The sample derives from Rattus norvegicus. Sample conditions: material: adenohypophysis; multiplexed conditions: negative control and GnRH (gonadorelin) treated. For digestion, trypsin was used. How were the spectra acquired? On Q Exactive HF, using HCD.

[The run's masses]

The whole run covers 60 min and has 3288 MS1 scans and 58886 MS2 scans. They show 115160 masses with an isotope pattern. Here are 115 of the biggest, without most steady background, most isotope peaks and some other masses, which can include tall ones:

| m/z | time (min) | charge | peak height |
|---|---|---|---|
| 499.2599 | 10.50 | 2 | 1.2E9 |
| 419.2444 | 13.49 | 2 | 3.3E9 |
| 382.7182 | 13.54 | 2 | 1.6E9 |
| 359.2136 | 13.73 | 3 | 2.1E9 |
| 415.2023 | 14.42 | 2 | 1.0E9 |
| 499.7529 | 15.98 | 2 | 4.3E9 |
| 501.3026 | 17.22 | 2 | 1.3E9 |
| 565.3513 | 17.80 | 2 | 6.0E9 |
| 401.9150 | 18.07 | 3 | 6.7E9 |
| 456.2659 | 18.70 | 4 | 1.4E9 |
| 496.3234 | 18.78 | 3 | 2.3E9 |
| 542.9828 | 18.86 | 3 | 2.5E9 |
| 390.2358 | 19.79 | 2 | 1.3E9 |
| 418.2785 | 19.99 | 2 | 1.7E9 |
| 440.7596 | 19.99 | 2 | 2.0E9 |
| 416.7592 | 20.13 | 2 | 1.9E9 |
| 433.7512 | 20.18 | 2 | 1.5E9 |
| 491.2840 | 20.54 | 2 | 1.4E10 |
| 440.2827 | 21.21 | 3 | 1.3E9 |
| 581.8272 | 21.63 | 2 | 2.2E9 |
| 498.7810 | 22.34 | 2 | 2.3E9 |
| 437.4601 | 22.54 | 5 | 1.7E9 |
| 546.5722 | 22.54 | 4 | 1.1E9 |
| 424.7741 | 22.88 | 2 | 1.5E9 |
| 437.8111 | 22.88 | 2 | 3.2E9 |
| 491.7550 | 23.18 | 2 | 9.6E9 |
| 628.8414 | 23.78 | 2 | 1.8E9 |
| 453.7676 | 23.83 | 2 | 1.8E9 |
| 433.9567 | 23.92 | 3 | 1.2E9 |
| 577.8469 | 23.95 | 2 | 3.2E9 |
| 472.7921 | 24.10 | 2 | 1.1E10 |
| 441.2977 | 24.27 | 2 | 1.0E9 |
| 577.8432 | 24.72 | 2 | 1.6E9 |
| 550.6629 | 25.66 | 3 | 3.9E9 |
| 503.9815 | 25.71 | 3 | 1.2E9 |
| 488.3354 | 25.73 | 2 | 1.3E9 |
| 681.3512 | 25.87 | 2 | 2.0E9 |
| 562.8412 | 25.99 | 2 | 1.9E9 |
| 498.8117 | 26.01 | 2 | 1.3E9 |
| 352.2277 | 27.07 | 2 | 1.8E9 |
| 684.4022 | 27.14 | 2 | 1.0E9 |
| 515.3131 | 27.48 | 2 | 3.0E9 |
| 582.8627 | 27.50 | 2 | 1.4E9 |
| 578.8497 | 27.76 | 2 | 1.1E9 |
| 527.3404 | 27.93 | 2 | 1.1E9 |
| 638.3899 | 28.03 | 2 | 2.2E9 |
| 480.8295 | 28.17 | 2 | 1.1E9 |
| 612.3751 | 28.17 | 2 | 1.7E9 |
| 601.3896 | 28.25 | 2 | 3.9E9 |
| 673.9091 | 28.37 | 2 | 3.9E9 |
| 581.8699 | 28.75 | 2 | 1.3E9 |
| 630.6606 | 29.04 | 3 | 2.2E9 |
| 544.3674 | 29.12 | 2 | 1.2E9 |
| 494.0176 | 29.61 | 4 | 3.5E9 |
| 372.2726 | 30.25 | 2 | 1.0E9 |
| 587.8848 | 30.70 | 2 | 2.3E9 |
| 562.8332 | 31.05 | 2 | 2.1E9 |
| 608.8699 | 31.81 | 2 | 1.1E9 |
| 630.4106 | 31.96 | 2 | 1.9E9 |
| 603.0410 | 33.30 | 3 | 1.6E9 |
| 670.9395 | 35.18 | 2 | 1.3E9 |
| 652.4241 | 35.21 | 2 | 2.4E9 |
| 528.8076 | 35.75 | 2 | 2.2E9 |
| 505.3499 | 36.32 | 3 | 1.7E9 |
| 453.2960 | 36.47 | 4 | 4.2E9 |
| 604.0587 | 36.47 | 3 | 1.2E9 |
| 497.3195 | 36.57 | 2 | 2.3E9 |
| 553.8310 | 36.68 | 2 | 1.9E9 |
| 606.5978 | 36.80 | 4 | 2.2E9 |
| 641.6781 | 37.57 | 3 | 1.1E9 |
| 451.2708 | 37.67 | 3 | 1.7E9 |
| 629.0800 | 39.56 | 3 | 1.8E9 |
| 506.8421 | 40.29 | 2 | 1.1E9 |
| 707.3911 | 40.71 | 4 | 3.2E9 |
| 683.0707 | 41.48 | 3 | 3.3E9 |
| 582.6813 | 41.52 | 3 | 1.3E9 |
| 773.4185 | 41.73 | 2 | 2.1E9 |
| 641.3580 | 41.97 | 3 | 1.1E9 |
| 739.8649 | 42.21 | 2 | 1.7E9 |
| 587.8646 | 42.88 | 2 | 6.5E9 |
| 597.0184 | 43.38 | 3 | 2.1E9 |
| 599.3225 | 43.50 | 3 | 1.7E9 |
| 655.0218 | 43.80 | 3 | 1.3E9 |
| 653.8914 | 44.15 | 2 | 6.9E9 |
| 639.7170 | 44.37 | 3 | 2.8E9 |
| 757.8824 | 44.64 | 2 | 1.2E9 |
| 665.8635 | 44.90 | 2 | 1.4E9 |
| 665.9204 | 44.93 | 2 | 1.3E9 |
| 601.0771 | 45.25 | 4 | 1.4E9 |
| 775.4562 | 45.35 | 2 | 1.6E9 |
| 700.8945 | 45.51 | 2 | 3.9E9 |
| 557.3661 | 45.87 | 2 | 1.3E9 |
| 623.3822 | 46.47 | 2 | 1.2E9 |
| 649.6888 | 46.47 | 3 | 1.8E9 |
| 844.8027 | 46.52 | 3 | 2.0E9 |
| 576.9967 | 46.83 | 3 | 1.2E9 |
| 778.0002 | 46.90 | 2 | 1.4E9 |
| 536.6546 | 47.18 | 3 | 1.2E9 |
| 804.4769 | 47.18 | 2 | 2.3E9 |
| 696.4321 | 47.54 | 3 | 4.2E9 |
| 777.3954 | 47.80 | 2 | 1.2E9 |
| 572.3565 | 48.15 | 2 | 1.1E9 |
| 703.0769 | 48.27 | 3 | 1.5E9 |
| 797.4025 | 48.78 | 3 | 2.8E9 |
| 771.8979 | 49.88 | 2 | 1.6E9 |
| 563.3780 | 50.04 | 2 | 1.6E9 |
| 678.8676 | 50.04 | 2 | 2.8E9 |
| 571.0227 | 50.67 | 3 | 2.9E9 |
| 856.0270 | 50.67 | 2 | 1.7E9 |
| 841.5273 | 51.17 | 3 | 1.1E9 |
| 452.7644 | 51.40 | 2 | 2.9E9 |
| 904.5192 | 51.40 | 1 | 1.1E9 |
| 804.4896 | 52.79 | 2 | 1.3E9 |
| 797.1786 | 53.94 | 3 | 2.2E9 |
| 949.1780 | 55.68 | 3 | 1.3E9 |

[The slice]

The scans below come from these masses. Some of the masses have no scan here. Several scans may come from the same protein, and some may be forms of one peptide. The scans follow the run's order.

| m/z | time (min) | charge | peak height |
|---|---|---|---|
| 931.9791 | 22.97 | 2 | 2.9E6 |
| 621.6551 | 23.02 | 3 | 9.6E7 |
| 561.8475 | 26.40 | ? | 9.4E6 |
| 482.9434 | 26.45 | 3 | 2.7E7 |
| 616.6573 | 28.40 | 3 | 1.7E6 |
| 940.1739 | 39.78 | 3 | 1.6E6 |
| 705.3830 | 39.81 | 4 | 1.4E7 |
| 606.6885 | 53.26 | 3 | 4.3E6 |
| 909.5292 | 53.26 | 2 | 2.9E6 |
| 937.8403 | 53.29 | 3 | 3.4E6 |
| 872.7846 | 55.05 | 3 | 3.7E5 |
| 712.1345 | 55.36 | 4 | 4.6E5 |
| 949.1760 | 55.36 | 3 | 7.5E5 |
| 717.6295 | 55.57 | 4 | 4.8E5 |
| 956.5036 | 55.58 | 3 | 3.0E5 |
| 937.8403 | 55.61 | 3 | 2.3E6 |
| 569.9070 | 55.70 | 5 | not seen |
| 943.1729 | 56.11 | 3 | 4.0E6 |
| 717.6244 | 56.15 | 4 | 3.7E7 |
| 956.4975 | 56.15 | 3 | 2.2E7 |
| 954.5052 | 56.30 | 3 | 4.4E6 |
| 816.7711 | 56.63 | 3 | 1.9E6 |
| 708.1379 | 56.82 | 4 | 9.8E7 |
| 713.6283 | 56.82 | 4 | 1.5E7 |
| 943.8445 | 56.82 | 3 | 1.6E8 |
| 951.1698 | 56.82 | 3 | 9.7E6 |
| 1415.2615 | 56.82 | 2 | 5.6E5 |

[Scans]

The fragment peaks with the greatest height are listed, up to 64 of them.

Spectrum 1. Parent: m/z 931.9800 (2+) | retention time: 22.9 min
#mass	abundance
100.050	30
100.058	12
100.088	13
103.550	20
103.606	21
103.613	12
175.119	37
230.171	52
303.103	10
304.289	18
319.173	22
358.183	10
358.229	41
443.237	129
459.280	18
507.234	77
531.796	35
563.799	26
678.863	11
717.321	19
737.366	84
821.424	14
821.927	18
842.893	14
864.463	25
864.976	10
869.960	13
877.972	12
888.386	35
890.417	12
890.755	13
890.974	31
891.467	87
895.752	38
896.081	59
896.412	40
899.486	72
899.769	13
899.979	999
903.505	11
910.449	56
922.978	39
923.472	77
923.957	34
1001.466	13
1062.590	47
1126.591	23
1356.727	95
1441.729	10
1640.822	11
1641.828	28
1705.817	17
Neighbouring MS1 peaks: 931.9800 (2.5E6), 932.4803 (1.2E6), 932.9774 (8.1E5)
Fragment annotation: 175.12 (y1 +R), 507.23 (y4 +ANM(+15.99)), 1126.59 (y7 +K(+229.16)FD), 563.80 (y7^2+), 358.23 (b1 +(+229.16)-Q), 459.28 (b2 +T), 737.37 (b4 +YD), 1356.73 (b7 +K(+229.16)FD), 678.86 (b7^2+), 443.24 (y4-CH4SO), 1062.59 (y7-CH4SO), 531.80 (y7-CH4SO^2+), 1441.73 (y10-CH4SO), 899.98 (prec-CH4SO^2+), 922.98 (prec-H2O^2+), 923.47 (prec-NH3^2+), 230.17 (whole tag)
Ranking:
- (+229.16)-QTYDK(+229.16)FDANM(+15.99)R, 99%
Source protein: Somatotropin (Gh1, P01244)

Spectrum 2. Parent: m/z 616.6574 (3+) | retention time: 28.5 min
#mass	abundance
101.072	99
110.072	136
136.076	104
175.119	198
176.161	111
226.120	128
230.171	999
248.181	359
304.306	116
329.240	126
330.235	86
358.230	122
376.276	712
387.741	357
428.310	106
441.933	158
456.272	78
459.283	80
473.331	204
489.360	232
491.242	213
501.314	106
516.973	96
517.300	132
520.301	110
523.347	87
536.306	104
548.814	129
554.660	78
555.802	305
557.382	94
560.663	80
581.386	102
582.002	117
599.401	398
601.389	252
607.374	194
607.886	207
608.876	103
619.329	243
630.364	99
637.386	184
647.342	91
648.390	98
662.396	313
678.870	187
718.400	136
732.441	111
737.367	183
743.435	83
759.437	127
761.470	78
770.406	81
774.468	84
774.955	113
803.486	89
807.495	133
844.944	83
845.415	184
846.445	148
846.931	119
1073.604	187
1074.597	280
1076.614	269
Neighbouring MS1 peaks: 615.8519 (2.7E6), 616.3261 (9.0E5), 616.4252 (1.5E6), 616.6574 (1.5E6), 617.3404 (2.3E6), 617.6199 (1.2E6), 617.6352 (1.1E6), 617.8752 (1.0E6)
Fragment annotation: 175.12 (y1 +R), 491.24 (y4 +ANM), 555.80 (y7^2+ +K(+229.16)FD), 358.23 (b1 +(+229.16)-Q), 459.28 (b2 +T), 737.37 (b4 +YD), 678.87 (b7^2+ +K(+229.16)FD), 1076.61 (b5-H2O), 330.24 (a1), 101.07 (immonium Q), 136.08 (immonium Y), 230.17 (whole tag)
Ranking:
- (+229.16)-QTYDK(+229.16)FDANMR isolated at M+1, 98%
Source protein: Somatotropin (Gh1, P01244)

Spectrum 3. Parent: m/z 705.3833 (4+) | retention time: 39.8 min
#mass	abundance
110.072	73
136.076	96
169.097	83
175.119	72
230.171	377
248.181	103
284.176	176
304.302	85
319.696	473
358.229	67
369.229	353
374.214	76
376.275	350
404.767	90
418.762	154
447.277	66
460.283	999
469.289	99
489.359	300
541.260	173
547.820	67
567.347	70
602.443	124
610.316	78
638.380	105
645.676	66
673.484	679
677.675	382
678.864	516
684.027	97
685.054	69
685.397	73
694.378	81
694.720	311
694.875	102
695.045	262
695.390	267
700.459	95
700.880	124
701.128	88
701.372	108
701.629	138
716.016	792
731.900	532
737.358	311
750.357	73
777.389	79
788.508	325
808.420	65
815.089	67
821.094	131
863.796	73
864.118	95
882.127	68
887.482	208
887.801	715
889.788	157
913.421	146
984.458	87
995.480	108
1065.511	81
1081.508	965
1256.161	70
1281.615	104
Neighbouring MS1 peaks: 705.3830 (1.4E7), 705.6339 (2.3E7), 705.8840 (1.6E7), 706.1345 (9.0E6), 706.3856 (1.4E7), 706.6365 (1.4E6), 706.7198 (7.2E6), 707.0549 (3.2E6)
Against scan 1, the neutral mass is about 955.56 Da heavier. The peaks in common include scan 1's b1, b4 and b7^2+.
Fragment annotation: 376.28 (y1 +K(+229.16)), 489.36 (y2 +L), 602.44 (y3 +L), 673.48 (y4 +A), 788.51 (y5 +D), 731.90 (y11^2+), 694.72 (y14^3+ +K(+229.16)FD), 821.09 (y17^3+ +TYD), 358.23 (b1 +(+229.16)-Q), 737.36 (b4 +TYD), 547.82 (b5^2+ +K(+229.16)), 678.86 (b7^2+ +FD), 610.32 (b11^3+), 677.68 (b13^3+ +SD), 716.02 (b14^3+ +D), 777.39 (b16^3+ +AL), 815.09 (b17^3+ +L), 700.88 (prec-H2O^4+), 701.13 (prec-NH3^4+), 136.08 (immonium Y), 230.17 (whole tag)
Ranking:
- (+229.16)-QTYDK(+229.16)FDANMRSDDALLK(+229.16), 99%
Source protein: Somatotropin (Gh1, P01244)

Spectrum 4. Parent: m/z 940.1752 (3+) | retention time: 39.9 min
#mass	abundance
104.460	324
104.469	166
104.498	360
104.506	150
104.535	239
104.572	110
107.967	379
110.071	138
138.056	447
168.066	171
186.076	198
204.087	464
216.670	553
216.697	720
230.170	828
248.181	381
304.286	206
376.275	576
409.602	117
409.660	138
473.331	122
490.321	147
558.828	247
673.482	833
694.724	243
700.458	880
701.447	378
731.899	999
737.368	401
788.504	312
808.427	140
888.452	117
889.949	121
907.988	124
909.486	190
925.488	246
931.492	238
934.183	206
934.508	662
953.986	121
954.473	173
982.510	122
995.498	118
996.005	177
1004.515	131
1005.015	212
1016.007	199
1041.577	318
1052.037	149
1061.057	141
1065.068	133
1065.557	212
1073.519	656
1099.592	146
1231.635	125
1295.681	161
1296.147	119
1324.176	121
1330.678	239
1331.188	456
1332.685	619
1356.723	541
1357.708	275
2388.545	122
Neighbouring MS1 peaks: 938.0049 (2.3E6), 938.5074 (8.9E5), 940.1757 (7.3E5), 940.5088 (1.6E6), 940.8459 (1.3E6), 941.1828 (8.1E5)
Same neutral mass as scan 3, in a different charge state and at about the same time. Shared peaks include that scan's b4, y1, y4, y5 and y11^2+.
Fragment annotation: 376.28 (y1 +K(+229.16)), 673.48 (y4 +ALL), 788.50 (y5 +D), 731.90 (y11^2+), 1041.58 (y14^2+ +K(+229.16)FD), 737.37 (b4), 1356.72 (b7 +K(+229.16)FD), 1016.01 (b13^2+), 1073.52 (b14^2+ +D), 230.17 (whole tag)
Ranking:
- (+229.16)-QTYDK(+229.16)FDANMRSDDALLK(+229.16), 90%
Source protein: Somatotropin (Gh1, P01244)

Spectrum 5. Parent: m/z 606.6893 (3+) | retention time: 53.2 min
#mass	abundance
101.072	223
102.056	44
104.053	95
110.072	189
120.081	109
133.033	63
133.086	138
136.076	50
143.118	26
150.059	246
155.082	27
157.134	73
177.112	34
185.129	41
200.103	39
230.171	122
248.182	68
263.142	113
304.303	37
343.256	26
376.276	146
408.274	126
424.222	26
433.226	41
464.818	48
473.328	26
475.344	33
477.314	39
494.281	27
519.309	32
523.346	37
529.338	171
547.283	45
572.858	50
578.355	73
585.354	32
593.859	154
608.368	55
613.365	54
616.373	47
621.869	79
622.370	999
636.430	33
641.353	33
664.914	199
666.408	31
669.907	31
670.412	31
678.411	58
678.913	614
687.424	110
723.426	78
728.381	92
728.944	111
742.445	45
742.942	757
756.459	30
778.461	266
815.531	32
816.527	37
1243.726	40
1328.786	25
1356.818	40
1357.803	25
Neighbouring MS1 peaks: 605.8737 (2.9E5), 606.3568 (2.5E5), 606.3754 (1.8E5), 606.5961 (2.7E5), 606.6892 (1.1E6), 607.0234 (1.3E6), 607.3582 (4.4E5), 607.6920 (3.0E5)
Fragment annotation: 150.06 (y1 +M), 263.14 (y2 +L), 343.26 (b1 +(+229.16)-L), 408.27 (b3^2+ +K(+229.16)D), 464.82 (b4^2+ +L), 529.34 (b5^2+ +E), 593.86 (b6^2+ +E), 1243.73 (b7 +G), 622.37 (b7^2+), 1356.82 (b8 +I), 678.91 (b8^2+), 742.94 (b9^2+ +Q), 778.46 (b10^2+ +A), 613.37 (b7-H2O^2+), 669.91 (b8-H2O^2+), 157.13 (int AL-CO), 185.13 (int AL), 200.10 (int QA), 101.07 (immonium Q), 102.06 (immonium E), 104.05 (immonium M), 230.17 (whole tag), 670.41 (b8-H2O^2+ 13C)
Ranking:
- (+229.16)-LK(+229.16)DLEEGIQALM, 99%
Source protein: Somatotropin (Gh1, P01244)

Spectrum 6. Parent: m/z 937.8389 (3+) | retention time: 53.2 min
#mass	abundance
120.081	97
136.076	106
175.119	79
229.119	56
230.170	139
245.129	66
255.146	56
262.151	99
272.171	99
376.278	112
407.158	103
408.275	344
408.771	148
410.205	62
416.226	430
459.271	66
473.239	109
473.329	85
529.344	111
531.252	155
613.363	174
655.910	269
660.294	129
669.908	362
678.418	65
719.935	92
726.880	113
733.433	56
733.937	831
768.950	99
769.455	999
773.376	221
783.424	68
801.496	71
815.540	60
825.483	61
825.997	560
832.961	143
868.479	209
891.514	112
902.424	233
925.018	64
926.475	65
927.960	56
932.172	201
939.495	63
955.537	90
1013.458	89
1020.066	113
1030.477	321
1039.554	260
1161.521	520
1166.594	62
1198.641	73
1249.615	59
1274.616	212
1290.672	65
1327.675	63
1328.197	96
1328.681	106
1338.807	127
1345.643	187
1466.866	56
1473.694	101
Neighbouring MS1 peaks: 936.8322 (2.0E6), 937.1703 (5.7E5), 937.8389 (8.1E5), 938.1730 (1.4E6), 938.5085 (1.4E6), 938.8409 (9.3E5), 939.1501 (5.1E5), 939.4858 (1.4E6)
Fragment annotation: 175.12 (y1 +R), 272.17 (y2 +P), 416.23 (y4 +GS), 531.25 (y5 +D), 660.29 (y6 +E), 773.38 (y7 +L), 902.42 (y8 +E), 1030.48 (y9 +Q), 1161.52 (y10 +M), 1274.62 (y11 +L), 1345.64 (y12 +A), 1473.69 (y13 +Q), 815.54 (b3 +(+229.16)-LK(+229.16)D), 408.28 (b3^2+), 529.34 (b5^2+ +LE), 613.36 (b7^2+ +E(-18.01)G), 1338.81 (b8 +I), 669.91 (b8^2+), 1466.87 (b9 +Q), 733.94 (b9^2+), 769.46 (b10^2+ +A), 826.00 (b11^2+ +L), 891.51 (b12^2+ +M), 955.54 (b13^2+ +Q), 1020.07 (b14^2+ +E), 1198.64 (b17^2+ +LED), 255.15 (y2-NH3), 1013.46 (y9-NH3), 932.17 (prec-NH3^3+), 229.12 (int DL), 410.21 (int E(-18.01)GIQ), 230.17 (whole tag)
Ranking:
- (+229.16)-LK(+229.16)DLEE(-18.01)GIQALMQELEDGSPR, 70%
- (+229.16)-LK(+229.16)DLE(-18.01)EGIQALMQELEDGSPR, 20%
Source protein: Somatotropin (Gh1, P01244)

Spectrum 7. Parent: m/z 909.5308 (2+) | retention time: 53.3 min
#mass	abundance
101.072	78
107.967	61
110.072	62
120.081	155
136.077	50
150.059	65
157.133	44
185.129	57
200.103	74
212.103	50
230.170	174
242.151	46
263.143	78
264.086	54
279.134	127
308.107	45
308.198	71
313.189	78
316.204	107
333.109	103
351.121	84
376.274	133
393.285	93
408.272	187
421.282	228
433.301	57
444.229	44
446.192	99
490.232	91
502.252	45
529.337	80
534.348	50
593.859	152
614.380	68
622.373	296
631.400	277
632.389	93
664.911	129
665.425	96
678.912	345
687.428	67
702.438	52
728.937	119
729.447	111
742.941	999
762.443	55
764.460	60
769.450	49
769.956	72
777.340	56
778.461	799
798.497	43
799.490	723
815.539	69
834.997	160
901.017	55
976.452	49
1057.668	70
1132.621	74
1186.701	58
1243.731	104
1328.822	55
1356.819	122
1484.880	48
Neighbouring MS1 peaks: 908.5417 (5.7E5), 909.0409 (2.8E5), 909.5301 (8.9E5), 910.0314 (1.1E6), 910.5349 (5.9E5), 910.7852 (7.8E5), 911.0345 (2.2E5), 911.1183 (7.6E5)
Same neutral mass as scan 5, in a different charge state and at about the same time. The peaks in common include scan 5's b7, b7^2+, b8, b8^2+, b9^2+, b10^2+, y1 and y2.
Fragment annotation: 150.06 (y1 +M), 263.14 (y2 +L), 815.54 (b3 +(+229.16)-LK(+229.16)D), 1057.67 (b5 +LE), 1186.70 (b6 +E), 593.86 (b6^2+), 1243.73 (b7 +G), 622.37 (b7^2+), 1356.82 (b8 +I), 678.91 (b8^2+), 1484.88 (b9 +Q), 742.94 (b9^2+), 778.46 (b10^2+ +A), 835.00 (b11^2+ +L), 444.23 (y4-H2O), 769.45 (b10-H2O^2+), 1328.82 (a8), 901.02 (prec-NH3^2+), 157.13 (int AL-CO), 185.13 (int AL), 200.10 (int QA), 242.15 (int IQ), 313.19 (int IQA), 101.07 (immonium Q), 230.17 (whole tag), 769.96 (b10-H2O^2+ 13C)
Ranking:
- (+229.16)-LK(+229.16)DLEEGIQALM, 99%
Source protein: Somatotropin (Gh1, P01244)

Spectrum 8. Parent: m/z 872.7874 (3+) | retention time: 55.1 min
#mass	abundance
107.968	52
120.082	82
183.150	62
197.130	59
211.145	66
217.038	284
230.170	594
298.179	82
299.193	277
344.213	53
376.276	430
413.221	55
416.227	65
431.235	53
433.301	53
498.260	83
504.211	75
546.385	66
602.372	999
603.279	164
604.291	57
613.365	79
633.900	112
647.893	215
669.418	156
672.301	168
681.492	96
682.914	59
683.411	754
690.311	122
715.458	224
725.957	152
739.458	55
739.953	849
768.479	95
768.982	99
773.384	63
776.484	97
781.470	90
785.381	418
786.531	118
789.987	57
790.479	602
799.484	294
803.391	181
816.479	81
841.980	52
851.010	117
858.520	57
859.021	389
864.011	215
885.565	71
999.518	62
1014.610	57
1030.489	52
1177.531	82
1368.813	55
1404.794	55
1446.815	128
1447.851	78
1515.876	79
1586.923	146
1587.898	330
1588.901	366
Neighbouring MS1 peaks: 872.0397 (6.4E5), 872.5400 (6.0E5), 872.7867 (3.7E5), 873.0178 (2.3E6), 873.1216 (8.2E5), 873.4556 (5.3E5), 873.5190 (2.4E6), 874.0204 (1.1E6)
Fragment annotation: 416.23 (y4), 773.38 (y7 +LED), 1030.49 (y9 +QE), 1177.53 (y10 +M(+15.99)), 230.17 (whole tag)
Ranking:
- LK(+229.16)DLEEGIQALM(+15.99)QELEDGSPR, 50%
Source protein: Somatotropin (Gh1, P01244), if the peptide is right

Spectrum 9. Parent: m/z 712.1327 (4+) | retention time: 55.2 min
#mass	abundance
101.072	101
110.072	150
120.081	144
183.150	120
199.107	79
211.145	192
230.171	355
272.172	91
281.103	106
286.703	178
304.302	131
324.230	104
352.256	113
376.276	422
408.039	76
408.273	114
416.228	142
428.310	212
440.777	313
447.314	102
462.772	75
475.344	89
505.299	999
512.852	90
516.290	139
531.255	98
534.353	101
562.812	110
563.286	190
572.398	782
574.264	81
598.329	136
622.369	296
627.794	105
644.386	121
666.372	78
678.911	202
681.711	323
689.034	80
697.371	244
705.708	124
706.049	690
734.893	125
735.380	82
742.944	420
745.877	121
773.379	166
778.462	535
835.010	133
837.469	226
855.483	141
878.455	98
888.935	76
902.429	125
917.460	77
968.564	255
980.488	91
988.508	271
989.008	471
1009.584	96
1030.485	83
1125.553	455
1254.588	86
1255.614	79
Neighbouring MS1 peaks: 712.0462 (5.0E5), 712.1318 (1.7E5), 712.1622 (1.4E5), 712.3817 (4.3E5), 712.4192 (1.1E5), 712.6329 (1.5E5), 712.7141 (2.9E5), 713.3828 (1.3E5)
Relative to scan 7, this peptide measures about 1027.45 Da heavier. Recurring here: scan 7's b7^2+, b8^2+, b9^2+, b10^2+ and b11^2+.
Fragment annotation: 272.17 (y2 +PR), 416.23 (y4 +GS), 531.26 (y5 +D), 773.38 (y7 +LE), 902.43 (y8 +E), 1030.49 (y9 +Q), 408.27 (b3^2+ +(+229.16)-LK(+229.16)D), 622.37 (b7^2+), 678.91 (b8^2+ +I), 742.94 (b9^2+ +Q), 778.46 (b10^2+ +A), 835.01 (b11^2+ +L), 101.07 (immonium Q), 230.17 (whole tag)
Ranking:
- (+229.16)-LK(+229.16)DLEEGIQALM(+15.99)QELEDGSPR, 99%
Source protein: Somatotropin (Gh1, P01244)

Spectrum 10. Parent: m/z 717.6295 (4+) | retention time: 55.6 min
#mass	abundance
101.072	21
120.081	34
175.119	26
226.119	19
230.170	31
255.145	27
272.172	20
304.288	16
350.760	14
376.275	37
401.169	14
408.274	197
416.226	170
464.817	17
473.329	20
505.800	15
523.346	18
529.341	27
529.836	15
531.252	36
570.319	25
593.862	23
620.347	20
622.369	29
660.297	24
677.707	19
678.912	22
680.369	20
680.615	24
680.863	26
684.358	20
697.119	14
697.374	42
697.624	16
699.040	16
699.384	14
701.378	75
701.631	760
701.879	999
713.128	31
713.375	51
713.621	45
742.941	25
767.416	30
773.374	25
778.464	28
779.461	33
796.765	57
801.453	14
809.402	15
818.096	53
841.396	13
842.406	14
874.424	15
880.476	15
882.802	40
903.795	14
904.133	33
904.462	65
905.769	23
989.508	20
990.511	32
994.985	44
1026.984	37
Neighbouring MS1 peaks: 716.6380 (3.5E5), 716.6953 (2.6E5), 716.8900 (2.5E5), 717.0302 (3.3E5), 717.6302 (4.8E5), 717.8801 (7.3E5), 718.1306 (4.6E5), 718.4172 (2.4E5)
Against scan 9, the neutral mass is about 21.99 Da heavier. The peaks in common include that scan's b7^2+, b8^2+, b9^2+, b10^2+, y2, y4, y5 and y7.
Fragment annotation: 175.12 (y1 +R), 272.17 (y2 +P), 416.23 (y4 +GS), 531.25 (y5 +D), 660.30 (y6 +E), 773.37 (y7 +L), 841.40 (y15^2+), 1026.98 (y18^2+ +LEE), 350.76 (b2^2+ +(+229.16)-LK(+229.16)), 408.27 (b3^2+ +D), 464.82 (b4^2+ +L), 529.34 (b5^2+ +E), 593.86 (b6^2+ +E), 622.37 (b7^2+ +G), 678.91 (b8^2+ +I), 742.94 (b9^2+ +Q), 778.46 (b10^2+ +A), 255.15 (y2-NH3), 809.40 (y15-CH4SO^2+), 994.99 (y18-CH4SO^2+), 701.63 (prec-CH4SO^4+), 713.13 (prec-H2O^4+), 713.38 (prec-NH3^4+), 101.07 (immonium Q), 230.17 (whole tag), 701.88 (prec-CH4SO^4+ 13C), 713.62 (prec-NH3^4+ 13C)
Ranking:
- (+229.16)-LK(+229.16)DLEEGIQALM(+15.99)QELEDGSPR plus a sodium ion in place of a proton (+21.982 Da), site not determined, 90%
Source protein: Somatotropin (Gh1, P01244)

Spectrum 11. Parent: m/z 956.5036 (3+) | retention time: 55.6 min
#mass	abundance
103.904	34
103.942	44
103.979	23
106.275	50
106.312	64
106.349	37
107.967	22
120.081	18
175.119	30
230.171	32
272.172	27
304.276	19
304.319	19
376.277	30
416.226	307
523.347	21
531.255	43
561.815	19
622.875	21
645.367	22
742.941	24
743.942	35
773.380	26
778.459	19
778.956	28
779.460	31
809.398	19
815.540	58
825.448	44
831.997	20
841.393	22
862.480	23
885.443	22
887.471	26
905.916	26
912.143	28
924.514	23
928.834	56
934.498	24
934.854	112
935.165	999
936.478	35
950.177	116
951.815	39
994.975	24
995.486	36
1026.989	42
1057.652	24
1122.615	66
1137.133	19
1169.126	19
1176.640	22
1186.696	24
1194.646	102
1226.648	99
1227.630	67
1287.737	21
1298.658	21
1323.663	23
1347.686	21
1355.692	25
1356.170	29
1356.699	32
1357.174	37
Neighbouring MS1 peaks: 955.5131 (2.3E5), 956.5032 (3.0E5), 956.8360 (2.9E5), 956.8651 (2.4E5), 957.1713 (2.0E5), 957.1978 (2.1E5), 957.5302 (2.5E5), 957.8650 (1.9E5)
Same neutral mass as scan 10, at another charge and at about the same time. Recurring here: that scan's b10^2+, y1, y2, y4, y5, y7, y15^2+ and y18^2+.
Fragment annotation: 175.12 (y1 +R), 272.17 (y2 +P), 416.23 (y4 +GS), 531.26 (y5 +D), 773.38 (y7 +LE), 841.39 (y15^2+), 905.92 (y16^2+ +E), 1026.99 (y18^2+ +LE), 815.54 (b3 +(+229.16)-LK(+229.16)D), 742.94 (b9^2+), 778.46 (b10^2+ +A), 1169.13 (b16^2+), 1226.65 (b17^2+ +D), 1298.66 (b19^2+ +GS), 809.40 (y15-CH4SO^2+), 994.98 (y18-CH4SO^2+), 935.17 (prec-CH4SO^3+), 230.17 (whole tag), 778.96 (b10^2+ 13C), 779.46 (b10^2+ 13C2)
Ranking:
- (+229.16)-LK(+229.16)DLEEGIQALM(+15.99)QELEDGSPR + a sodium ion in place of a proton (+21.982 Da) (site open), 90%
Source protein: Somatotropin (Gh1, P01244)

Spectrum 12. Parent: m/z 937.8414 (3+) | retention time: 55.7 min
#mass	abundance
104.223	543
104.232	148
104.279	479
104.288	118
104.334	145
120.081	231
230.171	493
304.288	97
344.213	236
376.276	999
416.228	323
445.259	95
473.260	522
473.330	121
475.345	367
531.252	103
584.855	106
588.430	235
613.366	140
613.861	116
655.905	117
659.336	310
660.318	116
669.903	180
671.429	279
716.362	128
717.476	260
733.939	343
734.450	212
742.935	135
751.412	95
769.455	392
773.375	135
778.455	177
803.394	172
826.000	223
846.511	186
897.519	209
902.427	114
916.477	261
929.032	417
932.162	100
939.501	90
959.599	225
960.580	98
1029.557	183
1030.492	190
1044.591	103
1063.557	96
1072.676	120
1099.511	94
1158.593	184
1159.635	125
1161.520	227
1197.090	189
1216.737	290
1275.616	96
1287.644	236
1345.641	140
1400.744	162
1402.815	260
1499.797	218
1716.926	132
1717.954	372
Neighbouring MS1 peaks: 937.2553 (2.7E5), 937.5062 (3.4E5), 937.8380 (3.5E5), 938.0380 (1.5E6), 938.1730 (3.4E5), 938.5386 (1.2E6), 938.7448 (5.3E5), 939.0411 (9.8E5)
Fragment annotation: 416.23 (y4), 531.25 (y5 +D), 773.38 (y7 +LE), 902.43 (y8 +E), 1030.49 (y9 +Q), 1161.52 (y10 +M), 1345.64 (y12 +AL), 584.86 (b6^2+), 613.37 (b7^2+ +G), 669.90 (b8^2+ +I), 733.94 (b9^2+ +Q), 769.46 (b10^2+ +A), 826.00 (b11^2+ +L), 932.16 (prec-NH3^3+), 230.17 (whole tag)
Ranking:
- (+229.16)-LK(+229.16)D(-18.01)LEEGIQALMQELEDGSPR, 35%
- (+229.16)-LK(+229.16)DLEE(-18.01)GIQALMQELEDGSPR, 30%
- (+229.16)-LK(+229.16)DLE(-18.01)EGIQALMQELEDGSPR, 25%
Source protein: Somatotropin (Gh1, P01244)

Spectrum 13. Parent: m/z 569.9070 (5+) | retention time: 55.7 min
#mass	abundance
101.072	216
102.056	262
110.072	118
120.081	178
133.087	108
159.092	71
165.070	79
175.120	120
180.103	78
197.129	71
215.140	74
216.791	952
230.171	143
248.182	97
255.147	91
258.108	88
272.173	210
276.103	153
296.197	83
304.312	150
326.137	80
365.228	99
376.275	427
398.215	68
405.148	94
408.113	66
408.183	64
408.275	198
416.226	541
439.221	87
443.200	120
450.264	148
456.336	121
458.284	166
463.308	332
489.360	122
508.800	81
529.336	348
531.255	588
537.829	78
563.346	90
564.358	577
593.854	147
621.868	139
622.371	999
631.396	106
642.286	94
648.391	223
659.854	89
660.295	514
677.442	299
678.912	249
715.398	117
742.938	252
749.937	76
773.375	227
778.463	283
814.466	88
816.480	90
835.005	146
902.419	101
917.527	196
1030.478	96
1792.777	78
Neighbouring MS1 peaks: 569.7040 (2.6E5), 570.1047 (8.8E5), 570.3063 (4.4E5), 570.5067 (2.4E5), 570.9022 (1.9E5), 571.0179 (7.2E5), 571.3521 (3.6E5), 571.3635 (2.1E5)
Same neutral mass as scan 9, in a different charge state. Shared peaks include that scan's b10^2+, b11^2+, y2, y4, y5, y7, y8 and y9.
Fragment annotation: 175.12 (y1 +R), 272.17 (y2 +P), 180.10 (y3^2+ +S), 416.23 (y4 +G), 531.26 (y5 +D), 660.30 (y6 +E), 773.38 (y7 +L), 902.42 (y8 +E), 1030.48 (y9 +Q), 408.28 (b3^2+ +(+229.16)-LK(+229.16)D), 529.34 (b5^2+ +LE), 593.85 (b6^2+ +E), 622.37 (b7^2+ +G), 678.91 (b8^2+ +I), 742.94 (b9^2+ +Q), 778.46 (b10^2+ +A), 835.01 (b11^2+ +L), 255.15 (y2-NH3), 398.22 (y4-H2O), 642.29 (y6-H2O), 443.20 (y8-NH3^2+), 258.11 (int QE), 276.10 (int M(+15.99)Q), 101.07 (immonium Q), 102.06 (immonium E), 230.17 (whole tag)
Ranking:
- (+229.16)-LK(+229.16)DLEEGIQALM(+15.99)QELEDGSPR, 99%
Source protein: Somatotropin (Gh1, P01244)

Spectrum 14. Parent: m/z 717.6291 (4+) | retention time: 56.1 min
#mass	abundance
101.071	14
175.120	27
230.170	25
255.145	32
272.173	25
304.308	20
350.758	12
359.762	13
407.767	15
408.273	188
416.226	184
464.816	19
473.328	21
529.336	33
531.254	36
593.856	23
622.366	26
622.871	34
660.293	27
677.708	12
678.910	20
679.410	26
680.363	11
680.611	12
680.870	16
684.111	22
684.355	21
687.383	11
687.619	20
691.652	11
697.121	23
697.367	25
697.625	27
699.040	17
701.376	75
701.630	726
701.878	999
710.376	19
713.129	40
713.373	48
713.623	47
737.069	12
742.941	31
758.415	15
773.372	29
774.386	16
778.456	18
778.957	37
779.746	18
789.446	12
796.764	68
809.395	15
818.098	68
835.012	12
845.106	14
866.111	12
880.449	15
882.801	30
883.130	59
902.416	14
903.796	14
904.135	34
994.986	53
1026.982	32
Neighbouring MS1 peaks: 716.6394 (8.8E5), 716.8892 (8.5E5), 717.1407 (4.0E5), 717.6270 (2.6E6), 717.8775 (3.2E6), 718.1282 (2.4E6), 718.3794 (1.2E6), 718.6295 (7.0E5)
The same precursor as scan 10. Shared peaks include that scan's b10^2+, y1, y2, y4, y5, y6, y7 and y18^2+.
Fragment annotation: 175.12 (y1 +R), 272.17 (y2 +P), 416.23 (y4 +GS), 531.25 (y5 +D), 660.29 (y6 +E), 773.37 (y7 +L), 1026.98 (y18^2+), 350.76 (b2^2+ +(+229.16)-LK(+229.16)), 408.27 (b3^2+ +D), 464.82 (b4^2+ +L), 529.34 (b5^2+ +E), 593.86 (b6^2+ +E), 622.37 (b7^2+ +G), 678.91 (b8^2+ +I), 742.94 (b9^2+ +Q), 778.46 (b10^2+ +A), 835.01 (b11^2+ +L), 255.15 (y2-NH3), 994.99 (y18-CH4SO^2+), 701.63 (prec-CH4SO^4+), 713.13 (prec-H2O^4+), 713.37 (prec-NH3^4+), 101.07 (immonium Q), 230.17 (whole tag), 622.87 (b7^2+ 13C), 679.41 (b8^2+ 13C), 701.88 (prec-CH4SO^4+ 13C), 713.62 (prec-NH3^4+ 13C)
Ranking:
- (+229.16)-LK(+229.16)DLEEGIQALM(+15.99)QELEDGSPR + a sodium ion in place of a proton (+21.982 Da) (site open), 90%
Source protein: Somatotropin (Gh1, P01244)

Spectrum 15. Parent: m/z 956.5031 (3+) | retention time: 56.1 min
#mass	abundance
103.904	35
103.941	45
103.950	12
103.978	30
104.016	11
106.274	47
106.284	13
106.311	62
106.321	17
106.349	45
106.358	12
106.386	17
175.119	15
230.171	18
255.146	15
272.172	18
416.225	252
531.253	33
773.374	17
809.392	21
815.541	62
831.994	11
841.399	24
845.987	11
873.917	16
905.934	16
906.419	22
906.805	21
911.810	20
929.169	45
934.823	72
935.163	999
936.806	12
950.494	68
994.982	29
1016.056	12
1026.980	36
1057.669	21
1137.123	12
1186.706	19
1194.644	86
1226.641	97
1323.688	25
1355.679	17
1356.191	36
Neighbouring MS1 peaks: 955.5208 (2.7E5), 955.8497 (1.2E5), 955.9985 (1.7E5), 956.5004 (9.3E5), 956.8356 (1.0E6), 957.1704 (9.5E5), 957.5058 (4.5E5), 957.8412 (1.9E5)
Fragment annotation: 175.12 (y1 +R), 272.17 (y2 +P), 416.23 (y4 +GS), 531.25 (y5 +D), 773.37 (y7 +LE), 841.40 (y15^2+), 1026.98 (y18^2+ +LEE), 815.54 (b3 +(+229.16)-LK(+229.16)D), 1057.67 (b5 +LE), 1186.71 (b6 +E), 1226.64 (b17^2+), 255.15 (y2-NH3), 809.39 (y15-CH4SO^2+), 994.98 (y18-CH4SO^2+), 935.16 (prec-CH4SO^3+), 950.49 (prec-H2O^3+), 230.17 (whole tag)
Ranking:
- (+229.16)-LK(+229.16)DLEEGIQALM(+15.99)QELEDGSPR plus a sodium ion in place of a proton (+21.982 Da), site not determined, 40%
Source protein: Somatotropin (Gh1, P01244), if the peptide is right

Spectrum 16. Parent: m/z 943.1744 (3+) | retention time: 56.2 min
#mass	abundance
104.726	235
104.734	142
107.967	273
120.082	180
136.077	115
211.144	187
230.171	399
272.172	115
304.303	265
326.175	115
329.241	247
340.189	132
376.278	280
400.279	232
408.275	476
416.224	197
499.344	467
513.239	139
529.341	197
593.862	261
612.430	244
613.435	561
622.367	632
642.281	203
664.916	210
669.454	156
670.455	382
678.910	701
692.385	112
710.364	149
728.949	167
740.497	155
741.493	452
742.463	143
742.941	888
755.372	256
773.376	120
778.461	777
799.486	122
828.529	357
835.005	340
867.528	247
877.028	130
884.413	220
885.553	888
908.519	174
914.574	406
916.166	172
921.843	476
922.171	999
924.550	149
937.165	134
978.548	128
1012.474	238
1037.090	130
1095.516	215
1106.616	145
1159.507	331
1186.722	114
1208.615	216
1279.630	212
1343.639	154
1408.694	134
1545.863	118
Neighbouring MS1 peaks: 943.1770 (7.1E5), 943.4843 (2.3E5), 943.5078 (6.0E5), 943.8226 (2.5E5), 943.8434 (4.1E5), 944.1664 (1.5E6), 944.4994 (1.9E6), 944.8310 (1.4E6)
Relative to scan 13, this peptide measures about 18.00 Da lighter. The peaks in common include that scan's b6^2+, b7^2+, b8^2+, b9^2+, b10^2+, b11^2+, y2 and y4. Shifted by that mass: that scan's y7 to 755.37, y8 to 884.41, y9 to 1012.47.
Fragment annotation: 272.17 (y2 +PR), 416.22 (y4 +GS), 513.24 (y5 +D(-18.01)), 642.28 (y6 +E), 755.37 (y7 +L), 884.41 (y8 +E), 1012.47 (y9 +Q), 1159.51 (y10 +M(+15.99)), 1343.64 (y12 +AL), 408.28 (b3^2+ +(+229.16)-LK(+229.16)D), 529.34 (b5^2+ +LE), 1186.72 (b6 +E), 593.86 (b6^2+), 622.37 (b7^2+ +G), 678.91 (b8^2+ +I), 742.94 (b9^2+ +Q), 778.46 (b10^2+ +A), 835.01 (b11^2+ +L), 908.52 (b12^2+ +M(+15.99)), 1095.52 (y10-CH4SO), 1279.63 (y12-CH4SO), 921.84 (prec-CH4SO^3+), 937.17 (prec-H2O^3+), 230.17 (whole tag), 922.17 (prec-CH4SO^3+ 13C)
Ranking:
- (+229.16)-LK(+229.16)DLEEGIQALM(+15.99)QELED(-18.01)GSPR, 75%
- (+229.16)-LK(+229.16)DLEEGIQALM(+15.99)QELE(-18.01)DGSPR, 5%
- (+229.16)-LK(+229.16)DLEEGIQALM(+15.99)QELEDGS(-18.01)PR, 5%
Source protein: Somatotropin (Gh1, P01244)

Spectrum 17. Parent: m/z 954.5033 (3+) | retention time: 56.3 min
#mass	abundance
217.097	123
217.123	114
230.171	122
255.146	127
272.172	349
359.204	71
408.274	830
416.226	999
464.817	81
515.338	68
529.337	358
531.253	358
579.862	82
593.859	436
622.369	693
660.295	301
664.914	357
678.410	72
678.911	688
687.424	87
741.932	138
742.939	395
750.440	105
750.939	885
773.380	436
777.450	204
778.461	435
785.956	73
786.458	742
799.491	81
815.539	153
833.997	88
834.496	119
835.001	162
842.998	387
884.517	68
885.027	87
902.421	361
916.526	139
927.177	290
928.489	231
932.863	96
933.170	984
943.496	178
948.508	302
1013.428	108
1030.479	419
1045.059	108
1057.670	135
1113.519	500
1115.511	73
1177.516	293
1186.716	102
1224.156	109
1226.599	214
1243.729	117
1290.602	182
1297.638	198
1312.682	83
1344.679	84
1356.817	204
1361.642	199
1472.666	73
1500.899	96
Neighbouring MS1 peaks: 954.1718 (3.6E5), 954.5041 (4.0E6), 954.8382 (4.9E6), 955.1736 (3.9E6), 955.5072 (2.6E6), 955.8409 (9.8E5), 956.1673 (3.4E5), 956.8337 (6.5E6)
Relative to scan 9, this peptide measures about 15.99 Da heavier. Recurring here: that scan's b10^2+, b11^2+, y2, y4, y5, y7, y8 and y9.
Fragment annotation: 272.17 (y2 +PR), 359.20 (y3 +S), 416.23 (y4 +G), 531.25 (y5 +D), 660.30 (y6 +E), 773.38 (y7 +L), 902.42 (y8 +E), 1030.48 (y9 +Q), 815.54 (b3 +(+229.16)-LK(+229.16)D), 408.27 (b3^2+), 464.82 (b4^2+ +L), 1057.67 (b5 +E), 529.34 (b5^2+), 1186.72 (b6 +E), 593.86 (b6^2+), 1243.73 (b7 +G), 622.37 (b7^2+), 1356.82 (b8 +I), 678.91 (b8^2+), 742.94 (b9^2+ +Q), 778.46 (b10^2+ +A), 835.00 (b11^2+ +L), 1045.06 (b14^2+ +M(+31.99)QE), 255.15 (y2-NH3), 948.51 (prec-H2O^3+), 230.17 (whole tag)
Ranking:
- (+229.16)-LK(+229.16)DLEEGIQALM(+31.99)QELEDGSPR, 90%
Source protein: Somatotropin (Gh1, P01244)

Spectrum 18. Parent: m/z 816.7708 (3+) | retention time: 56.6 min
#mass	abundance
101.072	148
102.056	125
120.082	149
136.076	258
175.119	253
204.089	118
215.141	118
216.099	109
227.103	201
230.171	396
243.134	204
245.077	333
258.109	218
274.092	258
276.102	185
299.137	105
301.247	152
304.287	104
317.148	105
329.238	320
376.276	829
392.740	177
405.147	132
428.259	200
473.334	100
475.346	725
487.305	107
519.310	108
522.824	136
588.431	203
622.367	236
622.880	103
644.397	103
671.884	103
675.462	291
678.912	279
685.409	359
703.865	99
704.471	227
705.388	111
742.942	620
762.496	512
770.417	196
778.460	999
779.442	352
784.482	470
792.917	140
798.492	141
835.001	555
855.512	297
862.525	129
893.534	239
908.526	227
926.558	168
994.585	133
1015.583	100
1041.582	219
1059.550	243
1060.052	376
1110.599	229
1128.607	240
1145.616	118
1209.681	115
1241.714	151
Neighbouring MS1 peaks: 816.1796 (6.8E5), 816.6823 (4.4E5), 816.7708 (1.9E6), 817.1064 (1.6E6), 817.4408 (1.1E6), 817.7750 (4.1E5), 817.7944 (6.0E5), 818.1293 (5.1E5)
Relative to scan 13, this peptide measures about 397.21 Da lighter. Recurring here: scan 13's b7^2+, b8^2+, b9^2+, b10^2+ and b11^2+.
Fragment annotation: 622.37 (b7^2+), 678.91 (b8^2+ +I), 742.94 (b9^2+ +Q), 778.46 (b10^2+ +A), 835.00 (b11^2+ +L), 908.53 (b12^2+ +M(+15.99)), 245.08 (y2-H2O), 405.15 (int M(+15.99)QE), 101.07 (immonium Q), 102.06 (immonium E), 230.17 (whole tag)
Ranking:
- (+229.16)-LK(+229.16)DLEEGIQALM(+15.99)QELED, 65%
Source protein: Somatotropin (Gh1, P01244), if the peptide is right

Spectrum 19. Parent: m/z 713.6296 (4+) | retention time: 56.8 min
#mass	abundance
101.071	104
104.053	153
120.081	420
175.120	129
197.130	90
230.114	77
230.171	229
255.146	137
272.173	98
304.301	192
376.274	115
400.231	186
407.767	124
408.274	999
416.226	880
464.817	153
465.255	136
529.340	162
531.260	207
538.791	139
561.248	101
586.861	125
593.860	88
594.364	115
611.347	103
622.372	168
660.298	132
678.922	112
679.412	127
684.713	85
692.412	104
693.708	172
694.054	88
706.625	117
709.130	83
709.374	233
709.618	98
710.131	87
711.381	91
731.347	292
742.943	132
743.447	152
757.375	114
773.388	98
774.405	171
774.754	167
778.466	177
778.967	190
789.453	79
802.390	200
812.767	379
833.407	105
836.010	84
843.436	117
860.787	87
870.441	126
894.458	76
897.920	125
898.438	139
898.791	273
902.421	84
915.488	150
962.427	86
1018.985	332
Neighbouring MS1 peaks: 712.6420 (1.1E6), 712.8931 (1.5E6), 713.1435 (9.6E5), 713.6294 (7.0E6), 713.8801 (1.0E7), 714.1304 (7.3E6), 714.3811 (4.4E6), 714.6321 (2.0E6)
Compared with scan 14, this peptide measures about 16.00 Da lighter. The peaks in common include that scan's b9^2+, b10^2+, y1, y2, y4, y5, y6 and y7. Shifted by that mass, divided by the ion's charge: that scan's y18^2+ to 1018.99.
Fragment annotation: 175.12 (y1 +R), 272.17 (y2 +P), 416.23 (y4 +GS), 531.26 (y5 +D), 660.30 (y6 +E), 773.39 (y7 +L), 833.41 (y15^2+), 897.92 (y16^2+ +E), 1018.99 (y18^2+ +LE), 408.27 (b3^2+ +(+229.16)-LK(+229.16)D), 464.82 (b4^2+ +L), 529.34 (b5^2+ +E), 593.86 (b6^2+ +E), 622.37 (b7^2+ +G), 678.92 (b8^2+ +I), 742.94 (b9^2+ +Q), 778.47 (b10^2+ +A), 255.15 (y2-NH3), 709.13 (prec-H2O^4+), 709.37 (prec-NH3^4+), 101.07 (immonium Q), 104.05 (immonium M), 230.17 (whole tag), 594.36 (b6^2+ 13C), 709.62 (prec-NH3^4+ 13C), 743.45 (b9^2+ 13C), 778.97 (b10^2+ 13C)
Ranking:
- (+229.16)-LK(+229.16)DLEEGIQALMQELEDGSPR with a sodium ion in place of a proton (+21.982 Da); the site is not settled, 90%
Source protein: Somatotropin (Gh1, P01244)

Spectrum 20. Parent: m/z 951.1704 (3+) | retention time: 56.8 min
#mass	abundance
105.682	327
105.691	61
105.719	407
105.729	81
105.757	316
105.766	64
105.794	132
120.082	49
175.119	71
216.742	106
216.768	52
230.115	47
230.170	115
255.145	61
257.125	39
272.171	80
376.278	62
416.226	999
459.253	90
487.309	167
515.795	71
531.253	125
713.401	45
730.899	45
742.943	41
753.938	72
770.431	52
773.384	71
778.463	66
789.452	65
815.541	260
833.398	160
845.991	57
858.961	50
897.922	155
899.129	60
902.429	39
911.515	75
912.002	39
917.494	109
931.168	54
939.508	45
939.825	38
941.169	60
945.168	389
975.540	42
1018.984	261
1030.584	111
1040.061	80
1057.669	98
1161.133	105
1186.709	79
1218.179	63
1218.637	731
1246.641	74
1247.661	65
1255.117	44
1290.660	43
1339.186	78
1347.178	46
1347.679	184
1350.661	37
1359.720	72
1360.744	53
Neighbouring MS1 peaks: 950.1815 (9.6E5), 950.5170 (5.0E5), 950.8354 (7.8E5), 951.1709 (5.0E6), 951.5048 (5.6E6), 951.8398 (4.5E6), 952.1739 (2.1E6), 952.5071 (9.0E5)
The same neutral mass and time as scan 19, whose b10^2+, y2, y4, y5, y7, y15^2+, y16^2+ and y18^2+ recur. So it is probably the same peptide, although on its own this scan gives no match.
Fragment annotation: none
Ranking: unknown

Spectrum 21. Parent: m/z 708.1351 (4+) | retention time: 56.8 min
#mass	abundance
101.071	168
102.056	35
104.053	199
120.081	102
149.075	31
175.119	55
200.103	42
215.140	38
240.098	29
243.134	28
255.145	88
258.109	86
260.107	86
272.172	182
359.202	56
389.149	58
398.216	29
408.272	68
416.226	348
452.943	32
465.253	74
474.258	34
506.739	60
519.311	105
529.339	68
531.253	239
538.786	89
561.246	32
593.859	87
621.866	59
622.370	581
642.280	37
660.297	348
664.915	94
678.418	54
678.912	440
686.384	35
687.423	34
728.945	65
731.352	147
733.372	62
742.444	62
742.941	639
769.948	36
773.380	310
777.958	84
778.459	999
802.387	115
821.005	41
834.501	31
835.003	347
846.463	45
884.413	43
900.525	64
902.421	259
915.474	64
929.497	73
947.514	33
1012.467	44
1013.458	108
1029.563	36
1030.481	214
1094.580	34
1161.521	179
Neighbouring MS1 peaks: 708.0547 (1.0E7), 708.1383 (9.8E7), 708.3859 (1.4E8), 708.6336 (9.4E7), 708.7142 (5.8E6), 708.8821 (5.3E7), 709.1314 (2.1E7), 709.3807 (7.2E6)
Against scan 13, the neutral mass is about 15.99 Da lighter. Shared peaks include scan 13's y1, y2, y4, y5, y6, y7, y8 and y9.
Fragment annotation: 175.12 (y1 +R), 272.17 (y2 +P), 359.20 (y3 +S), 416.23 (y4 +G), 531.25 (y5 +D), 660.30 (y6 +E), 773.38 (y7 +L), 902.42 (y8 +E), 1030.48 (y9 +Q), 1161.52 (y10 +M), 408.27 (b3^2+ +(+229.16)-LK(+229.16)D), 529.34 (b5^2+ +LE), 593.86 (b6^2+ +E), 622.37 (b7^2+ +G), 678.91 (b8^2+ +I), 742.94 (b9^2+ +Q), 778.46 (b10^2+ +A), 835.00 (b11^2+ +L), 900.53 (b12^2+ +M), 255.15 (y2-NH3), 398.22 (y4-H2O), 200.10 (y4-NH3^2+), 642.28 (y6-H2O), 884.41 (y8-H2O), 1012.47 (y9-H2O), 1013.46 (y9-NH3), 506.74 (y9-H2O^2+), 769.95 (b10-NH3^2+), 215.14 (int LE-CO), 240.10 (int QE-H2O), 243.13 (int LE), 258.11 (int QE), 260.11 (int MQ), 389.15 (int MQE), 101.07 (immonium Q), 102.06 (immonium E), 104.05 (immonium M)
Ranking:
- (+229.16)-LK(+229.16)DLEEGIQALMQELEDGSPR, 99%
Source protein: Somatotropin (Gh1, P01244)
Probable co-eluting peptide: (+229.16)-ETC(+57.02)LITFLLAGIEC(+57.02)PR (3+), giving 561.25 (y4), 731.35 (y6), 733.37 (b4), 802.39 (y7), 846.46 (b5), 915.47 (y8), 947.51 (b6), 1094.58 (b7)

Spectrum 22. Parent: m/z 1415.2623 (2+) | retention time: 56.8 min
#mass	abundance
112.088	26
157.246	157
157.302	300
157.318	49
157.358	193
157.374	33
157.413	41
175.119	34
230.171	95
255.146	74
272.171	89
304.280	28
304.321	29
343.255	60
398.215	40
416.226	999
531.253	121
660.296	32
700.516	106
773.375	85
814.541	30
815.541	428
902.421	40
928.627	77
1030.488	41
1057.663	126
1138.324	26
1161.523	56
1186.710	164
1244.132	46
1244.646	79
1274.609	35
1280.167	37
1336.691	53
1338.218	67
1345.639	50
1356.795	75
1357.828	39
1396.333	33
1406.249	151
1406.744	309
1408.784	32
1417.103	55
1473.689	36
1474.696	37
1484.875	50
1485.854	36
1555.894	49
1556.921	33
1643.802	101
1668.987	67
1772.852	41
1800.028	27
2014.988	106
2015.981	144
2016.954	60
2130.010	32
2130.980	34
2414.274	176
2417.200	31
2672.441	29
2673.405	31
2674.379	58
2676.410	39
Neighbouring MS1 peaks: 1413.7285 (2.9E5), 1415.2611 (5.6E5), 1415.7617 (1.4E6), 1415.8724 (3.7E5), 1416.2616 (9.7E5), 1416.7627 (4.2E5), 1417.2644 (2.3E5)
The same neutral mass as scan 21, in a different charge state and at about the same time. Recurring here: scan 21's y2, y4, y5, y6, y7, y8, y9 and y10.
Fragment annotation: 175.12 (y1 +R), 272.17 (y2 +P), 416.23 (y4 +GS), 531.25 (y5 +D), 660.30 (y6 +E), 773.38 (y7 +L), 902.42 (y8 +E), 1030.49 (y9 +Q), 1161.52 (y10 +M), 1274.61 (y11 +L), 1345.64 (y12 +A), 1473.69 (y13 +Q), 1643.80 (y15 +GI), 1772.85 (y16 +E), 2014.99 (y18 +LE), 2130.01 (y19 +D), 1244.13 (y20^2+ +K(+229.16)), 343.26 (b1 +(+229.16)-L), 700.52 (b2 +K(+229.16)), 815.54 (b3 +D), 928.63 (b4 +L), 1057.66 (b5 +E), 1186.71 (b6 +E), 1356.80 (b8 +GI), 1484.88 (b9 +Q), 1555.89 (b10 +A), 1668.99 (b11 +L), 1800.03 (b12 +M), 2414.27 (b17), 255.15 (y2-NH3), 398.22 (y4-H2O), 1406.25 (prec-H2O^2+), 1406.74 (prec-NH3^2+), 112.09 (immonium R-NH3), 230.17 (whole tag), 1474.70 (y13 13C), 2015.98 (y18 13C)
Ranking:
- (+229.16)-LK(+229.16)DLEEGIQALMQELEDGSPR, 99%
Source protein: Somatotropin (Gh1, P01244)

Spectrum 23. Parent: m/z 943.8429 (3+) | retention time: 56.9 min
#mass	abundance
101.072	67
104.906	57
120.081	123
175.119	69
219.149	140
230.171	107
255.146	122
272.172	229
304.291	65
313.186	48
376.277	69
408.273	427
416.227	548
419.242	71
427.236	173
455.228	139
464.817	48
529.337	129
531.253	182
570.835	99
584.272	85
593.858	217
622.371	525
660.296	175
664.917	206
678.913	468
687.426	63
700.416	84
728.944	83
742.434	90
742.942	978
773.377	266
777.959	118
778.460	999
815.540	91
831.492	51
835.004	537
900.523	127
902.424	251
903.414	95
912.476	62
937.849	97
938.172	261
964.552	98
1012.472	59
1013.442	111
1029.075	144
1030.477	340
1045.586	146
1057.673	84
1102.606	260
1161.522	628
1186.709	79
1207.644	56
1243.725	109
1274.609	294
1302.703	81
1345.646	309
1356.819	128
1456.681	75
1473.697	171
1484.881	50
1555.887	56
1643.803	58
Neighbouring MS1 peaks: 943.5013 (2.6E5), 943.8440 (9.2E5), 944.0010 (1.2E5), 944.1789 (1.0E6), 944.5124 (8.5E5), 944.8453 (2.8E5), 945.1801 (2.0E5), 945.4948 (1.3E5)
The same neutral mass as scan 22, at another charge and at about the same time. Shared peaks include that scan's y7, y8, y9, y10, y11, y12, y13 and y15.
Fragment annotation: 175.12 (y1 +R), 272.17 (y2 +P), 416.23 (y4 +GS), 531.25 (y5 +D), 660.30 (y6 +E), 773.38 (y7 +L), 902.42 (y8 +E), 1030.48 (y9 +Q), 1161.52 (y10 +M), 1274.61 (y11 +L), 1345.65 (y12 +A), 1473.70 (y13 +Q), 1643.80 (y15 +GI), 815.54 (b3 +(+229.16)-LK(+229.16)D), 408.27 (b3^2+), 464.82 (b4^2+ +L), 1057.67 (b5 +E), 529.34 (b5^2+), 1186.71 (b6 +E), 593.86 (b6^2+), 1243.73 (b7 +G), 622.37 (b7^2+), 1356.82 (b8 +I), 678.91 (b8^2+), 1484.88 (b9 +Q), 742.94 (b9^2+), 778.46 (b10^2+ +A), 835.00 (b11^2+ +L), 900.52 (b12^2+ +M), 964.55 (b13^2+ +Q), 1029.08 (b14^2+ +E), 1207.64 (b17^2+ +LED), 255.15 (y2-NH3), 1012.47 (y9-H2O), 1456.68 (y13-NH3), 937.85 (prec-H2O^3+), 938.17 (prec-NH3^3+), 313.19 (int IQA), 101.07 (immonium Q), 230.17 (whole tag)
Ranking:
- (+229.16)-LK(+229.16)DLEEGIQALMQELEDGSPR, 99%
Source protein: Somatotropin (Gh1, P01244)

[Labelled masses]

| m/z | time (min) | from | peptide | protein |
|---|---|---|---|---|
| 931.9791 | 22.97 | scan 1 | (+229.16)-QTYDK(+229.16)FDANM(+15.99)R | Gh1 |
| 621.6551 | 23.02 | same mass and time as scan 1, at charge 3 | (+229.16)-QTYDK(+229.16)FDANM(+15.99)R | Gh1 |
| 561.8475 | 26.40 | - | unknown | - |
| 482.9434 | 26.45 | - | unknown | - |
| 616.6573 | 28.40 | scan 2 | (+229.16)-QTYDK(+229.16)FDANMR isolated at M+1 | Gh1 |
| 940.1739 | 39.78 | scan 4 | (+229.16)-QTYDK(+229.16)FDANMRSDDALLK(+229.16) | Gh1 |
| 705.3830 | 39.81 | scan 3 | (+229.16)-QTYDK(+229.16)FDANMRSDDALLK(+229.16) | Gh1 |
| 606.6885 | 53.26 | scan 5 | (+229.16)-LK(+229.16)DLEEGIQALM | Gh1 |
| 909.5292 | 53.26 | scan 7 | (+229.16)-LK(+229.16)DLEEGIQALM | Gh1 |
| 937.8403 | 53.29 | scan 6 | (+229.16)-LK(+229.16)DLEE(-18.01)GIQALMQELEDGSPR (site uncertain) | Gh1 |
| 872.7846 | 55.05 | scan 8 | LK(+229.16)DLEEGIQALM(+15.99)QELEDGSPR (uncertain) | Gh1, if the peptide is right |
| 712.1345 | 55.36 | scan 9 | (+229.16)-LK(+229.16)DLEEGIQALM(+15.99)QELEDGSPR | Gh1 |
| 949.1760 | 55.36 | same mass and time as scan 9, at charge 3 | (+229.16)-LK(+229.16)DLEEGIQALM(+15.99)QELEDGSPR | Gh1 |
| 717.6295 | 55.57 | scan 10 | (+229.16)-LK(+229.16)DLEEGIQALM(+15.99)QELEDGSPR and a sodium ion in place of a proton (+21.982 Da), position not fixed by the fragments | Gh1 |
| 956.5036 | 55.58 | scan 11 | (+229.16)-LK(+229.16)DLEEGIQALM(+15.99)QELEDGSPR and a sodium ion in place of a proton (+21.982 Da), position not fixed by the fragments | Gh1 |
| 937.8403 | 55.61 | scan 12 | (+229.16)-LK(+229.16)D(-18.01)LEEGIQALMQELEDGSPR (site uncertain) | Gh1 |
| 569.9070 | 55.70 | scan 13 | (+229.16)-LK(+229.16)DLEEGIQALM(+15.99)QELEDGSPR | Gh1 |
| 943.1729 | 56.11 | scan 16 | (+229.16)-LK(+229.16)DLEEGIQALM(+15.99)QELED(-18.01)GSPR (site uncertain) | Gh1 |
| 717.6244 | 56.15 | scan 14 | (+229.16)-LK(+229.16)DLEEGIQALM(+15.99)QELEDGSPR and a sodium ion in place of a proton (+21.982 Da), position not fixed by the fragments | Gh1 |
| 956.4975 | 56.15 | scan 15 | (+229.16)-LK(+229.16)DLEEGIQALM(+15.99)QELEDGSPR, carrying a sodium ion in place of a proton (+21.982 Da) at an undetermined site (only a guess) | Gh1, if the peptide is right |
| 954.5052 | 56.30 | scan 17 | (+229.16)-LK(+229.16)DLEEGIQALM(+31.99)QELEDGSPR | Gh1 |
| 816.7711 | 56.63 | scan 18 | (+229.16)-LK(+229.16)DLEEGIQALM(+15.99)QELED (uncertain) | Gh1, if the peptide is right |
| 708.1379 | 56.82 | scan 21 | (+229.16)-LK(+229.16)DLEEGIQALMQELEDGSPR | Gh1 |
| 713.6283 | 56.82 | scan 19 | (+229.16)-LK(+229.16)DLEEGIQALMQELEDGSPR and a sodium ion in place of a proton (+21.982 Da), position not fixed by the fragments | Gh1 |
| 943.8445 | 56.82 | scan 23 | (+229.16)-LK(+229.16)DLEEGIQALMQELEDGSPR | Gh1 |
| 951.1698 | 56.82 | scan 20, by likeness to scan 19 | (+229.16)-LK(+229.16)DLEEGIQALMQELEDGSPR, carrying a sodium ion in place of a proton (+21.982 Da) at an undetermined site | Gh1 |
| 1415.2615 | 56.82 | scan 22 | (+229.16)-LK(+229.16)DLEEGIQALMQELEDGSPR | Gh1 |

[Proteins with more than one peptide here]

- Scans 1, 2, 3, 4, 5, 6, 7, 9, 10, 11, 12, 13, 14, 16, 17, 19, 21, 22 and 23: 4 peptides of Somatotropin (Gh1, P01244). These scans cover residues 138-158 and 165-182 of its 216 residues. Scans 8, 15 and 18 may belong here too.